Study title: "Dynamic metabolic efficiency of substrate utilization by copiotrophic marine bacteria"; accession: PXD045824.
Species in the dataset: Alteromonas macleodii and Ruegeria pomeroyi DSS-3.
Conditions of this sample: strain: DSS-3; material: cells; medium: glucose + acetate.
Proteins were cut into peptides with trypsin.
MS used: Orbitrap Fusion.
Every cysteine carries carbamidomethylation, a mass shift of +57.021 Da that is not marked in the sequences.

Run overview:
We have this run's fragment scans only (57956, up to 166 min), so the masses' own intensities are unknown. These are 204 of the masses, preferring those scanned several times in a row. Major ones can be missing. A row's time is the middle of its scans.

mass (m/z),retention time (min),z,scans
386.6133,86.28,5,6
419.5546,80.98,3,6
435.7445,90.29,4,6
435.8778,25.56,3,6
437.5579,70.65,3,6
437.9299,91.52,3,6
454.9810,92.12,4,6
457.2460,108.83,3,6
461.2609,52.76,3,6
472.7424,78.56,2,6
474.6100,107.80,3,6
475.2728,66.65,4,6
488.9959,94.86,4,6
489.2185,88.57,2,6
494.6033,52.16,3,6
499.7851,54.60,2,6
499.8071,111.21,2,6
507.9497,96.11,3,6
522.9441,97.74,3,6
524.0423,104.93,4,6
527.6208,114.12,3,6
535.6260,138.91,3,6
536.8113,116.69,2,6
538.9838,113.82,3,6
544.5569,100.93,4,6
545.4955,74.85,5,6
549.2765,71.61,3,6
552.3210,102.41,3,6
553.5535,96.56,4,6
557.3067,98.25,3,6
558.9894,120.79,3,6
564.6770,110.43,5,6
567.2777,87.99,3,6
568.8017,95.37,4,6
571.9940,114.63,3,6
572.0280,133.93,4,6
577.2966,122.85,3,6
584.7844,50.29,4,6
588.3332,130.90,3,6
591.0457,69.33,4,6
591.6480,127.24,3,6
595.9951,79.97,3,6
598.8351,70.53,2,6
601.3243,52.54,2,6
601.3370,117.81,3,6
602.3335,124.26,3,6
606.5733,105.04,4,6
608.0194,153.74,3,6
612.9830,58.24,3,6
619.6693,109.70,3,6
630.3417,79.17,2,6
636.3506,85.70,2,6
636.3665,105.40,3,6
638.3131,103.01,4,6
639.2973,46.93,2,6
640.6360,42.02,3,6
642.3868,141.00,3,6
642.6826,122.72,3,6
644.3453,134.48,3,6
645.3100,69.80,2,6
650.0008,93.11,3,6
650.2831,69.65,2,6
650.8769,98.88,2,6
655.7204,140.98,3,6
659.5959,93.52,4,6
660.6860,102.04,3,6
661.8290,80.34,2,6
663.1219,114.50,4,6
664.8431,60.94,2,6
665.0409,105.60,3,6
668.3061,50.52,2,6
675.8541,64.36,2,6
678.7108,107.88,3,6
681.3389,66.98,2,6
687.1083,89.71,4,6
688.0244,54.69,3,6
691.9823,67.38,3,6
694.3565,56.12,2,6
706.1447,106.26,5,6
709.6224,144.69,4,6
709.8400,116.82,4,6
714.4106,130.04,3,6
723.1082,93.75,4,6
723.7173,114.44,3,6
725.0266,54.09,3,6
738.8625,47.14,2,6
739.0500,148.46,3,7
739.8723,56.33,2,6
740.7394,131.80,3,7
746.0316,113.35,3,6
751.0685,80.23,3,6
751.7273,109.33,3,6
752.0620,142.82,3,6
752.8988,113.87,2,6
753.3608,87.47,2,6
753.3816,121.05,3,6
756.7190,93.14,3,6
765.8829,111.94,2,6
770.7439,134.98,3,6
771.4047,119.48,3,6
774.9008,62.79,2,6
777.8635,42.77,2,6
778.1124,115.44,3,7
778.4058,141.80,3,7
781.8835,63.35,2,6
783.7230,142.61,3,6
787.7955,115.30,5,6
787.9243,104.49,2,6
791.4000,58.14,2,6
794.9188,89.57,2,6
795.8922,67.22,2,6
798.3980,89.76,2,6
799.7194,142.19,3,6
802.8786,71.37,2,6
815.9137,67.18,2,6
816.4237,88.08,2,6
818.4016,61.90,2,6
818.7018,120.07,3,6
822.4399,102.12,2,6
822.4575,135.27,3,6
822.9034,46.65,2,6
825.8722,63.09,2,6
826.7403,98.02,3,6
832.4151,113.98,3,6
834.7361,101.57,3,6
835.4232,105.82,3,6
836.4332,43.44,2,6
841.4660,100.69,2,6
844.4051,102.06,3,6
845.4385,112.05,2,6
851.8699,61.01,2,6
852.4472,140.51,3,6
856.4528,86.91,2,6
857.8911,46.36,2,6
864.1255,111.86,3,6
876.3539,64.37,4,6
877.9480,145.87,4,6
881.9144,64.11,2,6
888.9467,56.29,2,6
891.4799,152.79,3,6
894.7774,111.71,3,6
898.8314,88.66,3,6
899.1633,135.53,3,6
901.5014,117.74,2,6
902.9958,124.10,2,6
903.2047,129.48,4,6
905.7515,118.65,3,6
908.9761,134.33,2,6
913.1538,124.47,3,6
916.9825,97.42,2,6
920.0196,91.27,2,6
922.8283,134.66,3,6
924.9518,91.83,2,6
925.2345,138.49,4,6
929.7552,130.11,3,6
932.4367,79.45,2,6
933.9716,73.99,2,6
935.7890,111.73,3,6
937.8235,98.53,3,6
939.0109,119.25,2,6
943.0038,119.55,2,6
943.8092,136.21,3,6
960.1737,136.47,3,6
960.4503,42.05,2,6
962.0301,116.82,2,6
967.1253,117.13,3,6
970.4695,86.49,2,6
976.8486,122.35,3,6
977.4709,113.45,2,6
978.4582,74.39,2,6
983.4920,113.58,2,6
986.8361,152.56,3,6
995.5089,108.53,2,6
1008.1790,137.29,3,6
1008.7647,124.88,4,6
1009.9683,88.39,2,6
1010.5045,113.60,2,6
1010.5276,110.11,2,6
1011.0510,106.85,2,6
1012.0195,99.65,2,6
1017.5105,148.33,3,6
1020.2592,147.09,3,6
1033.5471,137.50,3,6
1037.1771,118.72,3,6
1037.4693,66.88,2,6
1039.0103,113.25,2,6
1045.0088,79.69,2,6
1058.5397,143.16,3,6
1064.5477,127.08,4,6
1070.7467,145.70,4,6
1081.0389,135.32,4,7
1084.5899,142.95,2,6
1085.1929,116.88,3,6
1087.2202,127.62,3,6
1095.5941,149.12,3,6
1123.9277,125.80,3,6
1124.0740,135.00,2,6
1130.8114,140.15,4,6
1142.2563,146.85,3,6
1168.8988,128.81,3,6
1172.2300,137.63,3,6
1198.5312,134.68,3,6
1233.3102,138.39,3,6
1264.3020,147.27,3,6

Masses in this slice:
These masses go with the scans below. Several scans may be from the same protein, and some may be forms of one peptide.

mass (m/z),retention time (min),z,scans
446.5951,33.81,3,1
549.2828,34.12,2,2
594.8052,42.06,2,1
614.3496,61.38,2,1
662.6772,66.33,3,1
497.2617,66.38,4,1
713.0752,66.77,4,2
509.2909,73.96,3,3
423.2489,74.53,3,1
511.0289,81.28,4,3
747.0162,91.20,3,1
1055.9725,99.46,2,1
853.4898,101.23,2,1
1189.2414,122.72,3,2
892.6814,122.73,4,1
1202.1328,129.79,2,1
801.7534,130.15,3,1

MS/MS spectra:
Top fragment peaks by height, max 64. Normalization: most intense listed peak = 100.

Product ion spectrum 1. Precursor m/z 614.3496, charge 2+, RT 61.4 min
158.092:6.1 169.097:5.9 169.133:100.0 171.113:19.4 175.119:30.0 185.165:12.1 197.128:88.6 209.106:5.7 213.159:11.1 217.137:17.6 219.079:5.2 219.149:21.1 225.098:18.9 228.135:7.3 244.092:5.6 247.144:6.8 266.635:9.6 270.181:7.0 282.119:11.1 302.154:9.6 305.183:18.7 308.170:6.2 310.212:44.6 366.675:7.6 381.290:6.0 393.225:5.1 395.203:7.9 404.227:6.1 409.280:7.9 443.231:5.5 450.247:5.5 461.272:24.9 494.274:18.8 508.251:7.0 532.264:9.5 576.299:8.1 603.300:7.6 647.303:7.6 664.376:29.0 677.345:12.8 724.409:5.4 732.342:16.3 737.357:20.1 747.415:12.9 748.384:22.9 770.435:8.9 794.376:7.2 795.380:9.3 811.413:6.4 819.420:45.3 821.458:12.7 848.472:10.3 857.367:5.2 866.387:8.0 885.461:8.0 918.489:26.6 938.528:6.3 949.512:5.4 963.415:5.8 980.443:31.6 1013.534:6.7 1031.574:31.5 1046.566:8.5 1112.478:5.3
Peptide matches:
1) PVLVAATDGVGTK (prob. 0.99)
Fragment ions: 169.133: a2; 197.128: b2; 819.420: y9; 310.212: b3; 1031.574: y11; 918.489: y10; 461.272: y5; 748.384: y8; 171.113: internal VA; 305.183: y3; 677.345: y7; 185.165: internal VL-CO; 213.159: internal VL; 576.299: y6; 409.280: b4

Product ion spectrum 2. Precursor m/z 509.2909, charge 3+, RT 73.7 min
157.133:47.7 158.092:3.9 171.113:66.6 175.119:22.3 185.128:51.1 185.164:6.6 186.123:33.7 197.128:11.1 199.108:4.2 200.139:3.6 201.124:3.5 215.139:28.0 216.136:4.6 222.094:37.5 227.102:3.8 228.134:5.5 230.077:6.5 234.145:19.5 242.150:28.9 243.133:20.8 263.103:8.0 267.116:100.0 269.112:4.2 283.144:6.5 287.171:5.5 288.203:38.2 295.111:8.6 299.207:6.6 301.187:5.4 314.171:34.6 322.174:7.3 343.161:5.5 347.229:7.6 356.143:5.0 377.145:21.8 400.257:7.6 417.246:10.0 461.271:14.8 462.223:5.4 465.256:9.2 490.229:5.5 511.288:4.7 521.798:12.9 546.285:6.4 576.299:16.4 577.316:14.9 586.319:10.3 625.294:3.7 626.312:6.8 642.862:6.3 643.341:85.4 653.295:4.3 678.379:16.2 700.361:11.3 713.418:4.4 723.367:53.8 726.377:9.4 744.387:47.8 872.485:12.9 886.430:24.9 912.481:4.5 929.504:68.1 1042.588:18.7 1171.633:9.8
Peptide matches:
1) AVALEIGKTPEEIR (prob. 0.99)
Fragment ions: 643.341: y5; 929.504: y8; 171.113: b2; 185.128: internal AL; 744.387: y6; 157.133: internal AL-CO; 288.203: y2; 314.171: internal ALE; 186.123: internal GK; 242.150: b3; 215.139: internal LE-CO; 175.119: y1; 243.133: internal LE; 1042.588: y9; 678.379: y12++; 577.316: y10-H2O++; 872.485: y7; 521.798: y9++; 586.319: y10++; 417.246: y3; 1171.633: y10; 726.377: y6-H2O; 465.256: y8++; 400.257: internal IGKT; 322.174: y5++; 626.312: y5-NH3; 299.207: internal IGK; 546.285: y4; 642.862: y11++; 287.171: internal GKT; 356.143: internal PEE; 912.481: y8-NH3; 199.108: internal TP; 158.092: y1-NH3; 227.102: internal PE
Looks chimeric with: MYFDNLSK (2+, m/z 509.24): 234.145: y2; 295.111: b2; 347.229: y3; 461.271: y4; 576.299: y5; 723.367: y6; 886.430: y7

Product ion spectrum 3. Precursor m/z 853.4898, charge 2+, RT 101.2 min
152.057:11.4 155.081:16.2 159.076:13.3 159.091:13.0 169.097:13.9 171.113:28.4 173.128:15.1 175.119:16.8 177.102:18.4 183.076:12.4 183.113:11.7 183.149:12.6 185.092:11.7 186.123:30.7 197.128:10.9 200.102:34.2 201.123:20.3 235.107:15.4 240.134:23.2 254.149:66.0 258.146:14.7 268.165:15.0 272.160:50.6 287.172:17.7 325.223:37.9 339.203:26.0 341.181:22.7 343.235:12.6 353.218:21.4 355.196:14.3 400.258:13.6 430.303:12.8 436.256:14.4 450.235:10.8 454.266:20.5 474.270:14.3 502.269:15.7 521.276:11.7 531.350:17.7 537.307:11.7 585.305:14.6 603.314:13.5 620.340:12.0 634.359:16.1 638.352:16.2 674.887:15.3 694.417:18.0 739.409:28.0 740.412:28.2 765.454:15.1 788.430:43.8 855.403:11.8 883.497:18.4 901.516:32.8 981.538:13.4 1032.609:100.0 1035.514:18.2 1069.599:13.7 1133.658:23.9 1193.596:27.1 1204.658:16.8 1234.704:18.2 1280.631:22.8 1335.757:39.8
Peptide matches:
1) IGTVTTTPGIAYTGKLL (prob. 0.99)
Fragment ions: 1032.609: y10; 254.149: b3-H2O; 272.160: b3; 788.430: y16-NH3++; 1335.757: y13; 171.113: b2; 339.203: internal PGIA; 1133.658: y11; 240.134: internal GTV-H2O; 353.218: b4-H2O; 454.266: b5-H2O; 1234.704: y12; 694.417: y6; 287.172: internal TGK; 531.350: y5; 502.269: internal PGIAY; 765.454: y7; 268.165: internal PGI; 258.146: internal GTV; 400.258: internal TGKL; 603.314: internal PGIAYT; 430.303: y4; 450.235: internal YTGK

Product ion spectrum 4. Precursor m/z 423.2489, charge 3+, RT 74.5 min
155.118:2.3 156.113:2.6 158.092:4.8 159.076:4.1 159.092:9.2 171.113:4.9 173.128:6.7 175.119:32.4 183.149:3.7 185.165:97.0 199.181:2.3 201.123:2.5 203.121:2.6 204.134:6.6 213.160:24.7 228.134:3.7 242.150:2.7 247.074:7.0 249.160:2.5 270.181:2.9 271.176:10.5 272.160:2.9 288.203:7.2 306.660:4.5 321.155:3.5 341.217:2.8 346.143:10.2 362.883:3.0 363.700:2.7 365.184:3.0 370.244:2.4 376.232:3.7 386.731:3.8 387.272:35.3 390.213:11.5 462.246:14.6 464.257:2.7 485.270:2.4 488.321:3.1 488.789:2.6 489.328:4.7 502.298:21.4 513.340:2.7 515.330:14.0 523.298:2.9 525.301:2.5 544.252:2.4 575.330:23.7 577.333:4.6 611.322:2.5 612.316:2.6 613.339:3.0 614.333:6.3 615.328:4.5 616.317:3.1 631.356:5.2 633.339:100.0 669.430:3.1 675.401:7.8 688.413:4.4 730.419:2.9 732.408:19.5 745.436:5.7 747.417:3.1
Peptide matches:
1) VIGAGGGAGPVTRR (prob. 0.80)
Fragment ions: 185.165: a2; 175.119: y1; 213.160: b2; 158.092: y1-NH3; 270.181: b3; 341.217: b4; 242.150: internal IGA; 464.257: y10++
Looks chimeric with: LVMDVIR (2+, m/z 423.25): 288.203: y2; 387.272: y3; 502.298: y4; 633.339: y5; 732.408: y6

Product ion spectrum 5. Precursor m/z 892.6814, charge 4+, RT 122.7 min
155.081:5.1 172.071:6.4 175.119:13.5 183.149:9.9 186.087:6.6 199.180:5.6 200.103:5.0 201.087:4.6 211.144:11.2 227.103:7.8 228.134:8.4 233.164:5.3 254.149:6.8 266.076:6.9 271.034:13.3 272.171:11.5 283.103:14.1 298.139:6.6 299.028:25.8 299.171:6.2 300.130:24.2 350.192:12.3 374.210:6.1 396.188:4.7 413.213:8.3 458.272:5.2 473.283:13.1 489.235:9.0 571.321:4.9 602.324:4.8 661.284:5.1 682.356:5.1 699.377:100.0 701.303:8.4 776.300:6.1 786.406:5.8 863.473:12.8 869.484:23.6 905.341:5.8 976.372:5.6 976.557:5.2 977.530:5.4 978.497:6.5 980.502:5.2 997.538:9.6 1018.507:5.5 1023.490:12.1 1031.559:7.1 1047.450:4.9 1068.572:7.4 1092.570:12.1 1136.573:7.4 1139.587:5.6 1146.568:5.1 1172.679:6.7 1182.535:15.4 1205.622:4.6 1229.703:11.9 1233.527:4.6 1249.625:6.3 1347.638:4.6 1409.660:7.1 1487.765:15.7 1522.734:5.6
Peptide matches:
1) LFGPSTYTEADLNLPLYDGDDEAAQGIPEAVQR via the M+2 peak (prob. 0.90)
Fragment ions: 699.377: y6; 869.484: y8; 1182.535: b11; 175.119: y1; 473.283: y4; 350.192: y6++; 997.538: y9; 489.235: internal PLYD; 1068.572: y10; 1409.660: b13; 298.139: internal PEA; 299.171: internal QGI; 374.210: internal PLY; 1522.734: b14; 233.164: a2; 980.502: y9-NH3; 682.356: y6-NH3; 661.284: internal PLYDGD; 602.324: y5

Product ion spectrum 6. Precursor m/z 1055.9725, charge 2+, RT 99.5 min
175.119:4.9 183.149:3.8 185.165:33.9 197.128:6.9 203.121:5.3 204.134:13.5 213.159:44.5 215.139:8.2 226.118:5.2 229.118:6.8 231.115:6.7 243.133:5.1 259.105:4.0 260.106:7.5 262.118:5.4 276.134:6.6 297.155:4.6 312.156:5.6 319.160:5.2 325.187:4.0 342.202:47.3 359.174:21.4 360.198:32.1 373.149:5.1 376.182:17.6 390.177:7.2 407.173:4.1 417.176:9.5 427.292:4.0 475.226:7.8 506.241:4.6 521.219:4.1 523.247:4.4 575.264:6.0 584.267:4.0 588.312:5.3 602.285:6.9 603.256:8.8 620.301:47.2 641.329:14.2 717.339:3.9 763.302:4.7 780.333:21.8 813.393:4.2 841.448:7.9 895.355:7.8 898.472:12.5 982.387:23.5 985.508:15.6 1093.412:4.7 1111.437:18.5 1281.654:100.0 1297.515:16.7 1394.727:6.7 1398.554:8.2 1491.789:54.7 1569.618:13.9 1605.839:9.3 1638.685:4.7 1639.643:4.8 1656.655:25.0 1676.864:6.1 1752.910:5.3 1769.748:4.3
Peptide matches:
1) LVEISGNTWESDCPFGDGK (prob. 0.99)
Fragment ions: 342.202: b3; 620.301: y6; 213.159: b2; 185.165: a2; 1656.655: y15; 982.387: y9; 780.333: y7; 1111.437: y10; 376.182: y4; 1297.515: y11; 1569.618: y14; 204.134: y2; 417.176: internal TWE; 1398.554: y12; 215.139: internal EI-CO; 895.355: y8; 602.285: y6-H2O; 229.118: internal VE; 319.160: y3; 243.133: internal EI; 1639.643: y15-NH3; 763.302: y7-NH3; 1093.412: y10-H2O; 523.247: y5; 1769.748: y16; 259.105: internal SGN

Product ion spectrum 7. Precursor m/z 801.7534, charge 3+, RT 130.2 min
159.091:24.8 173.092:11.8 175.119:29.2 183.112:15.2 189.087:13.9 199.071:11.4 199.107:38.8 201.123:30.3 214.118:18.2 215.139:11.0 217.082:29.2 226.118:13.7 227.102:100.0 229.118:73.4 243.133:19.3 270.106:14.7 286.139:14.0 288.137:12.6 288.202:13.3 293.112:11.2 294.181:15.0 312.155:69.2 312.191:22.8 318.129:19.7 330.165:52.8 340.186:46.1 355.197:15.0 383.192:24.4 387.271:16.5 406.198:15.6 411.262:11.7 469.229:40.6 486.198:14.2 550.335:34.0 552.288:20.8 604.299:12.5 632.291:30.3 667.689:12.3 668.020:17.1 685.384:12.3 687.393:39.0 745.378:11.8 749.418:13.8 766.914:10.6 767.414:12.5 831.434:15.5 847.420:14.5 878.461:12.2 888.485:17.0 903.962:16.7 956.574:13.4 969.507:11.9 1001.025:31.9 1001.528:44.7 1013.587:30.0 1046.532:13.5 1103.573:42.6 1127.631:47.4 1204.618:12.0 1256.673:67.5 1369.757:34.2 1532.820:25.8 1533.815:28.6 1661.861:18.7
Peptide matches:
1) SETWLPTLVTATPQEGFDLAVK (prob. 0.90)
Fragment ions: 1103.573: y10; 217.082: b2; 159.091: Imm-W; 552.288: y10++; 318.129: b3; 486.198: b4-H2O; 189.087: a2; 749.418: y7; 878.461: y8; 1204.618: y11; 199.071: b2-H2O

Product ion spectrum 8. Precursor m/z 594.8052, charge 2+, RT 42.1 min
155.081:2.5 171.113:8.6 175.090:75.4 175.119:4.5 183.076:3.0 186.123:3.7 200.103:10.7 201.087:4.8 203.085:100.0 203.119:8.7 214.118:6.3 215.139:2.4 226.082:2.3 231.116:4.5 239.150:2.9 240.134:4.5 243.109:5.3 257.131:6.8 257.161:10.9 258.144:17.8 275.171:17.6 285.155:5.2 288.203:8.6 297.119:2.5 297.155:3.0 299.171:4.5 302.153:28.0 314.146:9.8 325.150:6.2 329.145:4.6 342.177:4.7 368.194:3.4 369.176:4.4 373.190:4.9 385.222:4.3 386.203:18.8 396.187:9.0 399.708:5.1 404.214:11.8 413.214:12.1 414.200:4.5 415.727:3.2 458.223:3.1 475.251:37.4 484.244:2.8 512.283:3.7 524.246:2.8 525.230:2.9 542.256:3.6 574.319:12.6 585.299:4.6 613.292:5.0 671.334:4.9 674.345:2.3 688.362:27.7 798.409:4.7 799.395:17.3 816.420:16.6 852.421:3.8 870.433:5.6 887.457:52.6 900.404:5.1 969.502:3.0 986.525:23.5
Peptide matches:
1) AMVAQNVAEQK (prob. 0.99)
Fragment ions: 203.085: b2; 175.090: a2; 887.457: y8; 475.251: y4; 302.153: b3; 688.362: y6; 986.525: y9; 386.203: y3-H2O; 258.144: y2-NH3; 275.171: y2; 799.395: y7-NH3; 816.420: y7; 574.319: y5; 413.214: internal VAQN; 404.214: y3; 257.161: y2-H2O; 200.103: internal AQ; 314.146: internal AQN; 171.113: internal VA; 214.118: internal NV; 870.433: y8-NH3; 243.109: internal QN; 285.155: internal NVA; 399.708: y7-H2O++; 373.190: b4; 671.334: y6-NH3; 201.087: internal AE; 798.409: y7-H2O; 342.177: internal QNV; 329.145: internal AEQ; 414.200: internal NVAE; 299.171: internal VAQ; 231.116: internal MV; 186.123: internal NV-CO; 458.223: y4-NH3; 969.502: y9-NH3; 183.076: internal AE-H2O

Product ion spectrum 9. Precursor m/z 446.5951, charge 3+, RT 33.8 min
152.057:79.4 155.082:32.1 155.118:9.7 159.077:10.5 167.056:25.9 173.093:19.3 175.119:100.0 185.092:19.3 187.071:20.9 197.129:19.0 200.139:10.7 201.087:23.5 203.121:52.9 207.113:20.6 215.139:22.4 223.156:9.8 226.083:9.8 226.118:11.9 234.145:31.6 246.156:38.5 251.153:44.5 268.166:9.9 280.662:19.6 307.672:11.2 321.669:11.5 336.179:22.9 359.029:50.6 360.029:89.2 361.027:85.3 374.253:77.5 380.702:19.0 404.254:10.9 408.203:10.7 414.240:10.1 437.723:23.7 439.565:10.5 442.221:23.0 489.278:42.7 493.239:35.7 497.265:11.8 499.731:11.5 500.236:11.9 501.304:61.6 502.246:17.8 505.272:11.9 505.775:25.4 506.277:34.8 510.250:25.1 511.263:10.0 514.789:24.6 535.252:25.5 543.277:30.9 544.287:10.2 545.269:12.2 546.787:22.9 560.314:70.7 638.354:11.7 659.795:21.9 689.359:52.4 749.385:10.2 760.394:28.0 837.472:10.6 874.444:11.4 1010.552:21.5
Peptide matches:
1) KAKPFQHPGLSK (prob. 0.90)
Fragment ions: 501.304: y5; 251.153: y5++; 234.145: y2; 505.775: y9++; 1010.552: y9; 497.265: y9-NH3++; 638.354: y6; 404.254: y4; 200.139: b2; 837.472: b7; 749.385: y7-NH3

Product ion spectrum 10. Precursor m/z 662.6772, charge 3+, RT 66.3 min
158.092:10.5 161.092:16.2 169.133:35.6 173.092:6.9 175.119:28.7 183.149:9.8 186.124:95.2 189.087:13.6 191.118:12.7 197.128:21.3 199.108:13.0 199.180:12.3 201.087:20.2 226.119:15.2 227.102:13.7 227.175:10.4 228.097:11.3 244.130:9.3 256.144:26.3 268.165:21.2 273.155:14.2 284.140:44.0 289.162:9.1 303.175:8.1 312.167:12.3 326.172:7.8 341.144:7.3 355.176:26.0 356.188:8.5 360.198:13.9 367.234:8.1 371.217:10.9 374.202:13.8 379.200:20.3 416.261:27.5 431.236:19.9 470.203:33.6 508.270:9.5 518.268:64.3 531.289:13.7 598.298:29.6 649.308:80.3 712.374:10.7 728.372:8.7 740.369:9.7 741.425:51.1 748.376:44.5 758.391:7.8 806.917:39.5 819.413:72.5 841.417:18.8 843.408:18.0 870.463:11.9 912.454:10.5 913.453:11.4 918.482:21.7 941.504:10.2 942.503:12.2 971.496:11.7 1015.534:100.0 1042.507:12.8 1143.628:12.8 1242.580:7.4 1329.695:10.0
Peptide matches:
1) TSGKPWADKPVAVMSAAGGR (prob. 0.99)
Fragment ions: 1015.534: y11; 186.124: internal GK; 649.308: y7; 819.413: y9; 518.268: y6; 748.376: y8; 284.140: internal PW; 806.917: y16++; 169.133: internal PV-CO; 470.203: internal PWAD; 598.298: internal PWADK; 175.119: y1; 256.144: internal PW-CO; 355.176: internal PWA; 918.482: y10; 197.128: internal PV; 268.165: internal PVA; 431.236: y5; 161.092: a2; 273.155: internal SGK; 360.198: y4; 374.202: b4; 189.087: b2; 1143.628: y12; 971.496: b9; 228.097: b3-H2O; 158.092: y1-NH3; 1329.695: y14; 508.270: y11++; 244.130: internal DK; 289.162: y3; 728.372: b7; 367.234: internal PVAV; 758.391: y15++

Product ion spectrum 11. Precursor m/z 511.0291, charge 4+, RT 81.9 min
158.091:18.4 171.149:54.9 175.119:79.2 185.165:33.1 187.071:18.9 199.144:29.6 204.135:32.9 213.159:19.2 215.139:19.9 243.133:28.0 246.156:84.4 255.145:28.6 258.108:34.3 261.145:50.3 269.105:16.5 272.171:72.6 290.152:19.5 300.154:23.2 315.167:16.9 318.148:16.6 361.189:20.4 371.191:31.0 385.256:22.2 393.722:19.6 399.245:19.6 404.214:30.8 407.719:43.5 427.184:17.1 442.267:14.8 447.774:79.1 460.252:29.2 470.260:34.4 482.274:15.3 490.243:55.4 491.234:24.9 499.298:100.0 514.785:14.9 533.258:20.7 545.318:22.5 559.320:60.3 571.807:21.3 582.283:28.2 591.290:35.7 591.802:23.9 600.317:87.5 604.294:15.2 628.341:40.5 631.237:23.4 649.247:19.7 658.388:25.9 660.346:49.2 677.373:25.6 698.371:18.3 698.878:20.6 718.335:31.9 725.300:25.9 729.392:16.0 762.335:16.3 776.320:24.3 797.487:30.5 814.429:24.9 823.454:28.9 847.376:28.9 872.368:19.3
Peptide matches:
1) AGGVHALAHITGGGLTENLPR (prob. 0.99)
Fragment ions: 499.298: y4; 600.317: b14++; 175.119: y1; 272.171: y2; 407.719: b9++; 628.341: y5; 255.145: y2-NH3; 677.373: b8; 814.429: b9; 385.256: y3; 571.807: b13++; 698.878: b16-H2O++ isotope; 158.091: a3; 698.371: b16-H2O++; 729.392: y6; 482.274: y4-NH3; 514.785: b11++
Looks chimeric with: AGELVVIENAEAEGK (3+, m/z 510.27): 204.135: y2; 258.108: b3; 371.191: b4; 404.214: y4; 470.260: b5; 533.258: y5; 604.294: y6; 718.335: y7; 847.376: y8

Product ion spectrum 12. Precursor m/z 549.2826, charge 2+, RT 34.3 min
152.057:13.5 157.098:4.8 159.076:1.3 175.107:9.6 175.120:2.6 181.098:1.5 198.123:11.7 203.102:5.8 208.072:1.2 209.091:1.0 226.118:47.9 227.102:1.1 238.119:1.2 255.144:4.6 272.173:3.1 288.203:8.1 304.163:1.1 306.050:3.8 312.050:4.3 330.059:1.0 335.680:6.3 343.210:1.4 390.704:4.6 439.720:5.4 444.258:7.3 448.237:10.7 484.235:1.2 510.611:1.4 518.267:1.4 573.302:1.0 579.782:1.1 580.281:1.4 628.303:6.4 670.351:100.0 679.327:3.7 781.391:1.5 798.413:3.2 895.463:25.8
Peptide matches:
1) TTPQPETAPR (prob. 0.99)
Fragment ions: 670.351: y6; 226.118: internal PQ; 895.463: y8; 198.123: internal PQ-CO; 448.237: y8++; 175.107: a2; 444.258: y4; 335.680: y6++; 203.102: b2; 439.720: y8-NH3++; 255.144: y2-NH3; 390.704: y7-H2O++; 798.413: y7; 272.173: y2; 175.120: y1; 781.391: y7-NH3; 343.210: y3; 227.102: internal PE; 209.091: internal PE-H2O; 573.302: y5

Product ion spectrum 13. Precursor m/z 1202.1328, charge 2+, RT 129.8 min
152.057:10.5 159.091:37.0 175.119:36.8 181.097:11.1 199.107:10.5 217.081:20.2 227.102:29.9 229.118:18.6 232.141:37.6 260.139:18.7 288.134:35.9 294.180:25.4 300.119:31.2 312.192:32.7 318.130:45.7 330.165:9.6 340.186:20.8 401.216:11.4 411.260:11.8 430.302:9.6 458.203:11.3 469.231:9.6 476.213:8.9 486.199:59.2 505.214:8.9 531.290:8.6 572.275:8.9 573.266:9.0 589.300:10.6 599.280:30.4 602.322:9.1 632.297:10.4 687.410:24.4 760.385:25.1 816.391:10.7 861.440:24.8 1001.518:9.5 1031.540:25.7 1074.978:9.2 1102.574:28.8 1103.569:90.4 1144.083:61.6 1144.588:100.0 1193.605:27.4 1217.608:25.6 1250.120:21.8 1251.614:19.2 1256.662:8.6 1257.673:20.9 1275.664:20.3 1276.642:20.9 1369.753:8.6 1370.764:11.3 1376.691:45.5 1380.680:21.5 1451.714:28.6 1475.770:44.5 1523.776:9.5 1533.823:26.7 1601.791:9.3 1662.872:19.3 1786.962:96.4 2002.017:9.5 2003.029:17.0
Same neutral mass as scan 7, in a different charge state and at about the same time. Shared peaks include scan 7's b2, b3 and y10.
Peptide matches:
1) SETWLPTLVTATPQEGFDLAVK (prob. 0.90)
Fragment ions: 1786.962: y17; 1103.569: y10; 486.199: b4-H2O; 318.130: b3; 1376.691: y13; 1475.770: y14; 159.091: Imm-W; 312.192: internal LPT; 300.119: b3-H2O; 599.280: b5-H2O; 1193.605: precursor-NH3++; 294.180: internal LPT-H2O; 861.440: y8-NH3; 1275.664: y12; 217.081: b2; 411.260: internal PTLV; 401.216: internal TWL; 430.302: y4

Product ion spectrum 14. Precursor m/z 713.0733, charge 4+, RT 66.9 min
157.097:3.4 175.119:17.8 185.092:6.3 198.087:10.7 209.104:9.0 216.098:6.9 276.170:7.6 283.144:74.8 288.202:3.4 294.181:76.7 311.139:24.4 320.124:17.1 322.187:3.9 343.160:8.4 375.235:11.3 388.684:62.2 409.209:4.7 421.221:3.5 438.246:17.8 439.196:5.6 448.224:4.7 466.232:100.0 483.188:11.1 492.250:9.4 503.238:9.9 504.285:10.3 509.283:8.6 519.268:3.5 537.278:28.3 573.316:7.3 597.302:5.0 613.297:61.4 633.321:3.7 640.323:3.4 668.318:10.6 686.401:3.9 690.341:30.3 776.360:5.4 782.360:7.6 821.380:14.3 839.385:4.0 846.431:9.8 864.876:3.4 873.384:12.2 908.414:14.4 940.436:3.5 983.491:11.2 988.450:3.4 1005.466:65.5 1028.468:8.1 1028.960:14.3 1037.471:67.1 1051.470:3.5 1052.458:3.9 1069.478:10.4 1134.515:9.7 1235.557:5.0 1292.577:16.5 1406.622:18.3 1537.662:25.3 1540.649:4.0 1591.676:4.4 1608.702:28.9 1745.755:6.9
Peptide matches: none found

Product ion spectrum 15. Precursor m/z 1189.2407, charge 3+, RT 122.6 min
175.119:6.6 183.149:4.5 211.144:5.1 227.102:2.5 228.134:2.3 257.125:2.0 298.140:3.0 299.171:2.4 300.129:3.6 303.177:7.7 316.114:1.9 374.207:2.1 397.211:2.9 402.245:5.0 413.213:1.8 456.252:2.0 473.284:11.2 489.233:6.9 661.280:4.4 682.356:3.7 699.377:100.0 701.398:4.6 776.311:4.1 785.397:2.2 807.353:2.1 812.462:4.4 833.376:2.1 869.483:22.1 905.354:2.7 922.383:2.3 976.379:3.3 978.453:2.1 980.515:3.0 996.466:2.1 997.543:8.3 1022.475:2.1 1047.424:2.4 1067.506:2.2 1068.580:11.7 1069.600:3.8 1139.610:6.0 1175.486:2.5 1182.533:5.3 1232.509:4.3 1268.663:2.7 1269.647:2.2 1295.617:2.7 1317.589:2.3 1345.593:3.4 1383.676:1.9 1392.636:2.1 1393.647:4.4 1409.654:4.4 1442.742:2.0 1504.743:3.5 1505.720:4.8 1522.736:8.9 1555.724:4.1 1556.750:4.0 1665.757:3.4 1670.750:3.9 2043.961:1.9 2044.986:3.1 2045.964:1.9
Peptide matches:
1) LFGPSTYTEADLNLPLYDGDDEAAQGIPEAVQR (prob. 0.99)
Fragment ions: 699.377: y6; 869.483: y8; 1068.580: y10; 473.284: y4; 1522.736: b14; 997.543: y9; 303.177: y2; 489.233: internal PLYD; 175.119: y1; 1139.610: y11; 1182.533: b11; 211.144: internal LP; 402.245: y3; 1505.720: b14-NH3; 183.149: internal LP-CO; 661.280: internal PLYDGD; 812.462: y7; 1409.654: b13; 1555.724: y15; 1670.750: y16; 682.356: y6-NH3; 1504.743: b14-H2O; 298.140: internal PEA; 980.515: y9-NH3; 397.211: internal GIPE; 1268.663: y12; 1295.617: b12; 227.102: internal PE; 299.171: internal QGI; 228.134: internal LN; 1067.506: b10; 1022.475: y19++; 996.466: b9; 1392.636: b13-NH3; 978.453: b9-H2O; 374.207: internal PLY; 456.252: y4-NH3; 257.125: internal AQG; 1383.676: y13; 316.114: internal EAD; 2043.961: y19

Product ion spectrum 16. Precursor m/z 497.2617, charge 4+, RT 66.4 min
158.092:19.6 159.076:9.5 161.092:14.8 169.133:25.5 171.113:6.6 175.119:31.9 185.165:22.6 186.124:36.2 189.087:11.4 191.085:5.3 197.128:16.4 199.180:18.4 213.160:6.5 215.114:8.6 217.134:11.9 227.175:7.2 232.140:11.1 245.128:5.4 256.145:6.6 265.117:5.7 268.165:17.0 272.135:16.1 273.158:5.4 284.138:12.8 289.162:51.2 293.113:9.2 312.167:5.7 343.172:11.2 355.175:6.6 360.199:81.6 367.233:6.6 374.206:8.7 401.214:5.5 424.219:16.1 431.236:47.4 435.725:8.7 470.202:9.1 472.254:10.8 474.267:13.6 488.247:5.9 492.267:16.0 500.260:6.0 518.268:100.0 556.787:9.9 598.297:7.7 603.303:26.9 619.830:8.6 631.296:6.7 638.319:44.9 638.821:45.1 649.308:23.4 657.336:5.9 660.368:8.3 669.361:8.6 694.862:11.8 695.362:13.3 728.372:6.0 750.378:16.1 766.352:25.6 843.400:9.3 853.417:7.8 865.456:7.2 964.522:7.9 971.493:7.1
Same neutral mass as scan 10, at another charge and at about the same time. Shared peaks include that scan's b7, b9, y1, y3, y4, y5, y6 and y7.
Peptide matches:
1) TSGKPWADKPVAVMSAAGGR (prob. 0.99)
Fragment ions: 518.268: y6; 360.199: y4; 289.162: y3; 431.236: y5; 186.124: internal GK; 175.119: y1; 169.133: internal PV-CO; 649.308: y7; 158.092: y1-NH3; 268.165: internal PVA; 197.128: internal PV; 272.135: y3-NH3; 161.092: a2; 284.138: internal PW; 189.087: b2; 343.172: y4-NH3; 232.140: y2; 159.076: internal SA; 843.400: b8; 470.202: internal PWAD; 374.206: b4; 215.114: y2-NH3; 669.361: b13++; 619.830: b12++; 598.297: internal PWADK; 971.493: b9; 631.296: y7-H2O; 171.113: internal VA; 355.175: internal PWA; 367.233: internal PVAV; 256.145: internal PW-CO; 728.372: b7; 500.260: y6-H2O; 657.336: b6

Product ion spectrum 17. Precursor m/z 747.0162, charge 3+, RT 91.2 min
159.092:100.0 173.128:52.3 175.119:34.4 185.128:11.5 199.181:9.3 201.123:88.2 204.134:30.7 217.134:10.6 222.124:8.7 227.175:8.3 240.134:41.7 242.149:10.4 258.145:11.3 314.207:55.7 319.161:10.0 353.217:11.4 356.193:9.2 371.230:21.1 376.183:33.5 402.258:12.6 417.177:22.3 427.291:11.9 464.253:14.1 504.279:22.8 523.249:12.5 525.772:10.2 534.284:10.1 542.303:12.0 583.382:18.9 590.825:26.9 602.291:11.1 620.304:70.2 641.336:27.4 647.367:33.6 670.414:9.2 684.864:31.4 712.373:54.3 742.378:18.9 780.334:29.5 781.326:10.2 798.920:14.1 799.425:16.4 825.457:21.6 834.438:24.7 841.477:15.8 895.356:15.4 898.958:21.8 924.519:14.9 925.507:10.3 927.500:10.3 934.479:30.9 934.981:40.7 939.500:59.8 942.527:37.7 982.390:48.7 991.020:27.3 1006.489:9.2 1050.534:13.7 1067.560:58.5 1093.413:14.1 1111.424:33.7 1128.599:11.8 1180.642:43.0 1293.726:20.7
Compared with scan 6, the neutral mass is about 128.10 Da heavier. The peaks in common include that scan's y2, y3, y4, y5, y6, y7, y8 and y9.
Peptide matches:
1) KLVEISGNTWESDCPFGDGK (prob. 0.98)
Fragment ions: 159.092: Imm-W; 620.304: y6; 982.390: y9; 240.134: internal ISG-H2O; 942.527: b9; 376.183: y4; 204.134: y2; 780.334: y7; 417.177: internal TWE; 583.382: b5; 841.477: b8; 895.356: y8; 924.519: b9-H2O; 523.249: y5; 1128.599: b10; 258.145: internal ISG; 602.291: y6-H2O; 925.507: b9-NH3; 319.161: y3; 670.414: b6
Looks chimeric with: TVILQNIAHSIER (2+, m/z 747.43): 175.119: y1; 201.123: b2; 314.207: b3; 427.291: b4; 504.279: y4; 641.336: y5; 712.373: y6; 825.457: y7; 939.500: y8; 1067.560: y9; 1180.642: y10; 1293.726: y11

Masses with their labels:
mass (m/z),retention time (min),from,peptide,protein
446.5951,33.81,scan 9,KAKPFQHPGLSK,Probable branched-chain-amino-acid aminotransferase (Q5LKT8)
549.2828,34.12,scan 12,TTPQPETAPR,Probable branched-chain-amino-acid aminotransferase (Q5LKT8)
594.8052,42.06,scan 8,AMVAQNVAEQK,Probable branched-chain-amino-acid aminotransferase (Q5LKT8)
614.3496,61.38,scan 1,PVLVAATDGVGTK,purM
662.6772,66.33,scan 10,TSGKPWADKPVAVMSAAGGR,NADPH-dependent FMN reductase domain protein (Q5LMJ0)
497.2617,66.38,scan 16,TSGKPWADKPVAVMSAAGGR,NADPH-dependent FMN reductase domain protein (Q5LMJ0)
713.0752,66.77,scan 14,unlabelled,-
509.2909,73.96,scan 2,AVALEIGKTPEEIR,Probable branched-chain-amino-acid aminotransferase (Q5LKT8)
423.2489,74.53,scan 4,VIGAGGGAGPVTRR (uncertain),"Probable branched-chain-amino-acid aminotransferase (Q5LKT8), if the peptide is right"
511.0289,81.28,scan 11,AGGVHALAHITGGGLTENLPR,purM
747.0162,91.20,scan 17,KLVEISGNTWESDCPFGDGK,purM
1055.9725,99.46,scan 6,LVEISGNTWESDCPFGDGK,purM
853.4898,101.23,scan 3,IGTVTTTPGIAYTGKLL,purM
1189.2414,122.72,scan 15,LFGPSTYTEADLNLPLYDGDDEAAQGIPEAVQR,NADPH-dependent FMN reductase domain protein (Q5LMJ0)
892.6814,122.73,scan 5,LFGPSTYTEADLNLPLYDGDDEAAQGIPEAVQR via the M+2 peak,NADPH-dependent FMN reductase domain protein (Q5LMJ0)
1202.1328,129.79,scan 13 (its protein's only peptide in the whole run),SETWLPTLVTATPQEGFDLAVK,Peroxidase (Q5LL55) (rests on one peptide)
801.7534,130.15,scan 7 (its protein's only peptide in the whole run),SETWLPTLVTATPQEGFDLAVK,Peroxidase (Q5LL55) (rests on one peptide)

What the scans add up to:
- Scans 1, 3, 6, 11 and 17: 5 peptides of Phosphoribosylformylglycinamidine cyclo-ligase (purM, Q5LRF9). These scans cover residues 60-72, 200-219, 241-261 and 332-348 of its 348 residues.
- Scans 2, 8, 9 and 12: 4 peptides of Probable branched-chain-amino-acid aminotransferase (SPOA0291, Q5LKT8). These scans cover residues 2-11, 81-94, 121-132 and 305-315 of its 319 residues. Scan 4 may belong here too.
- Scans 5, 10, 15 and 16: 2 peptides of NADPH-dependent FMN reductase domain protein (SPO3573, Q5LMJ0). These scans cover residues 29-61 and 97-116 of its 180 residues.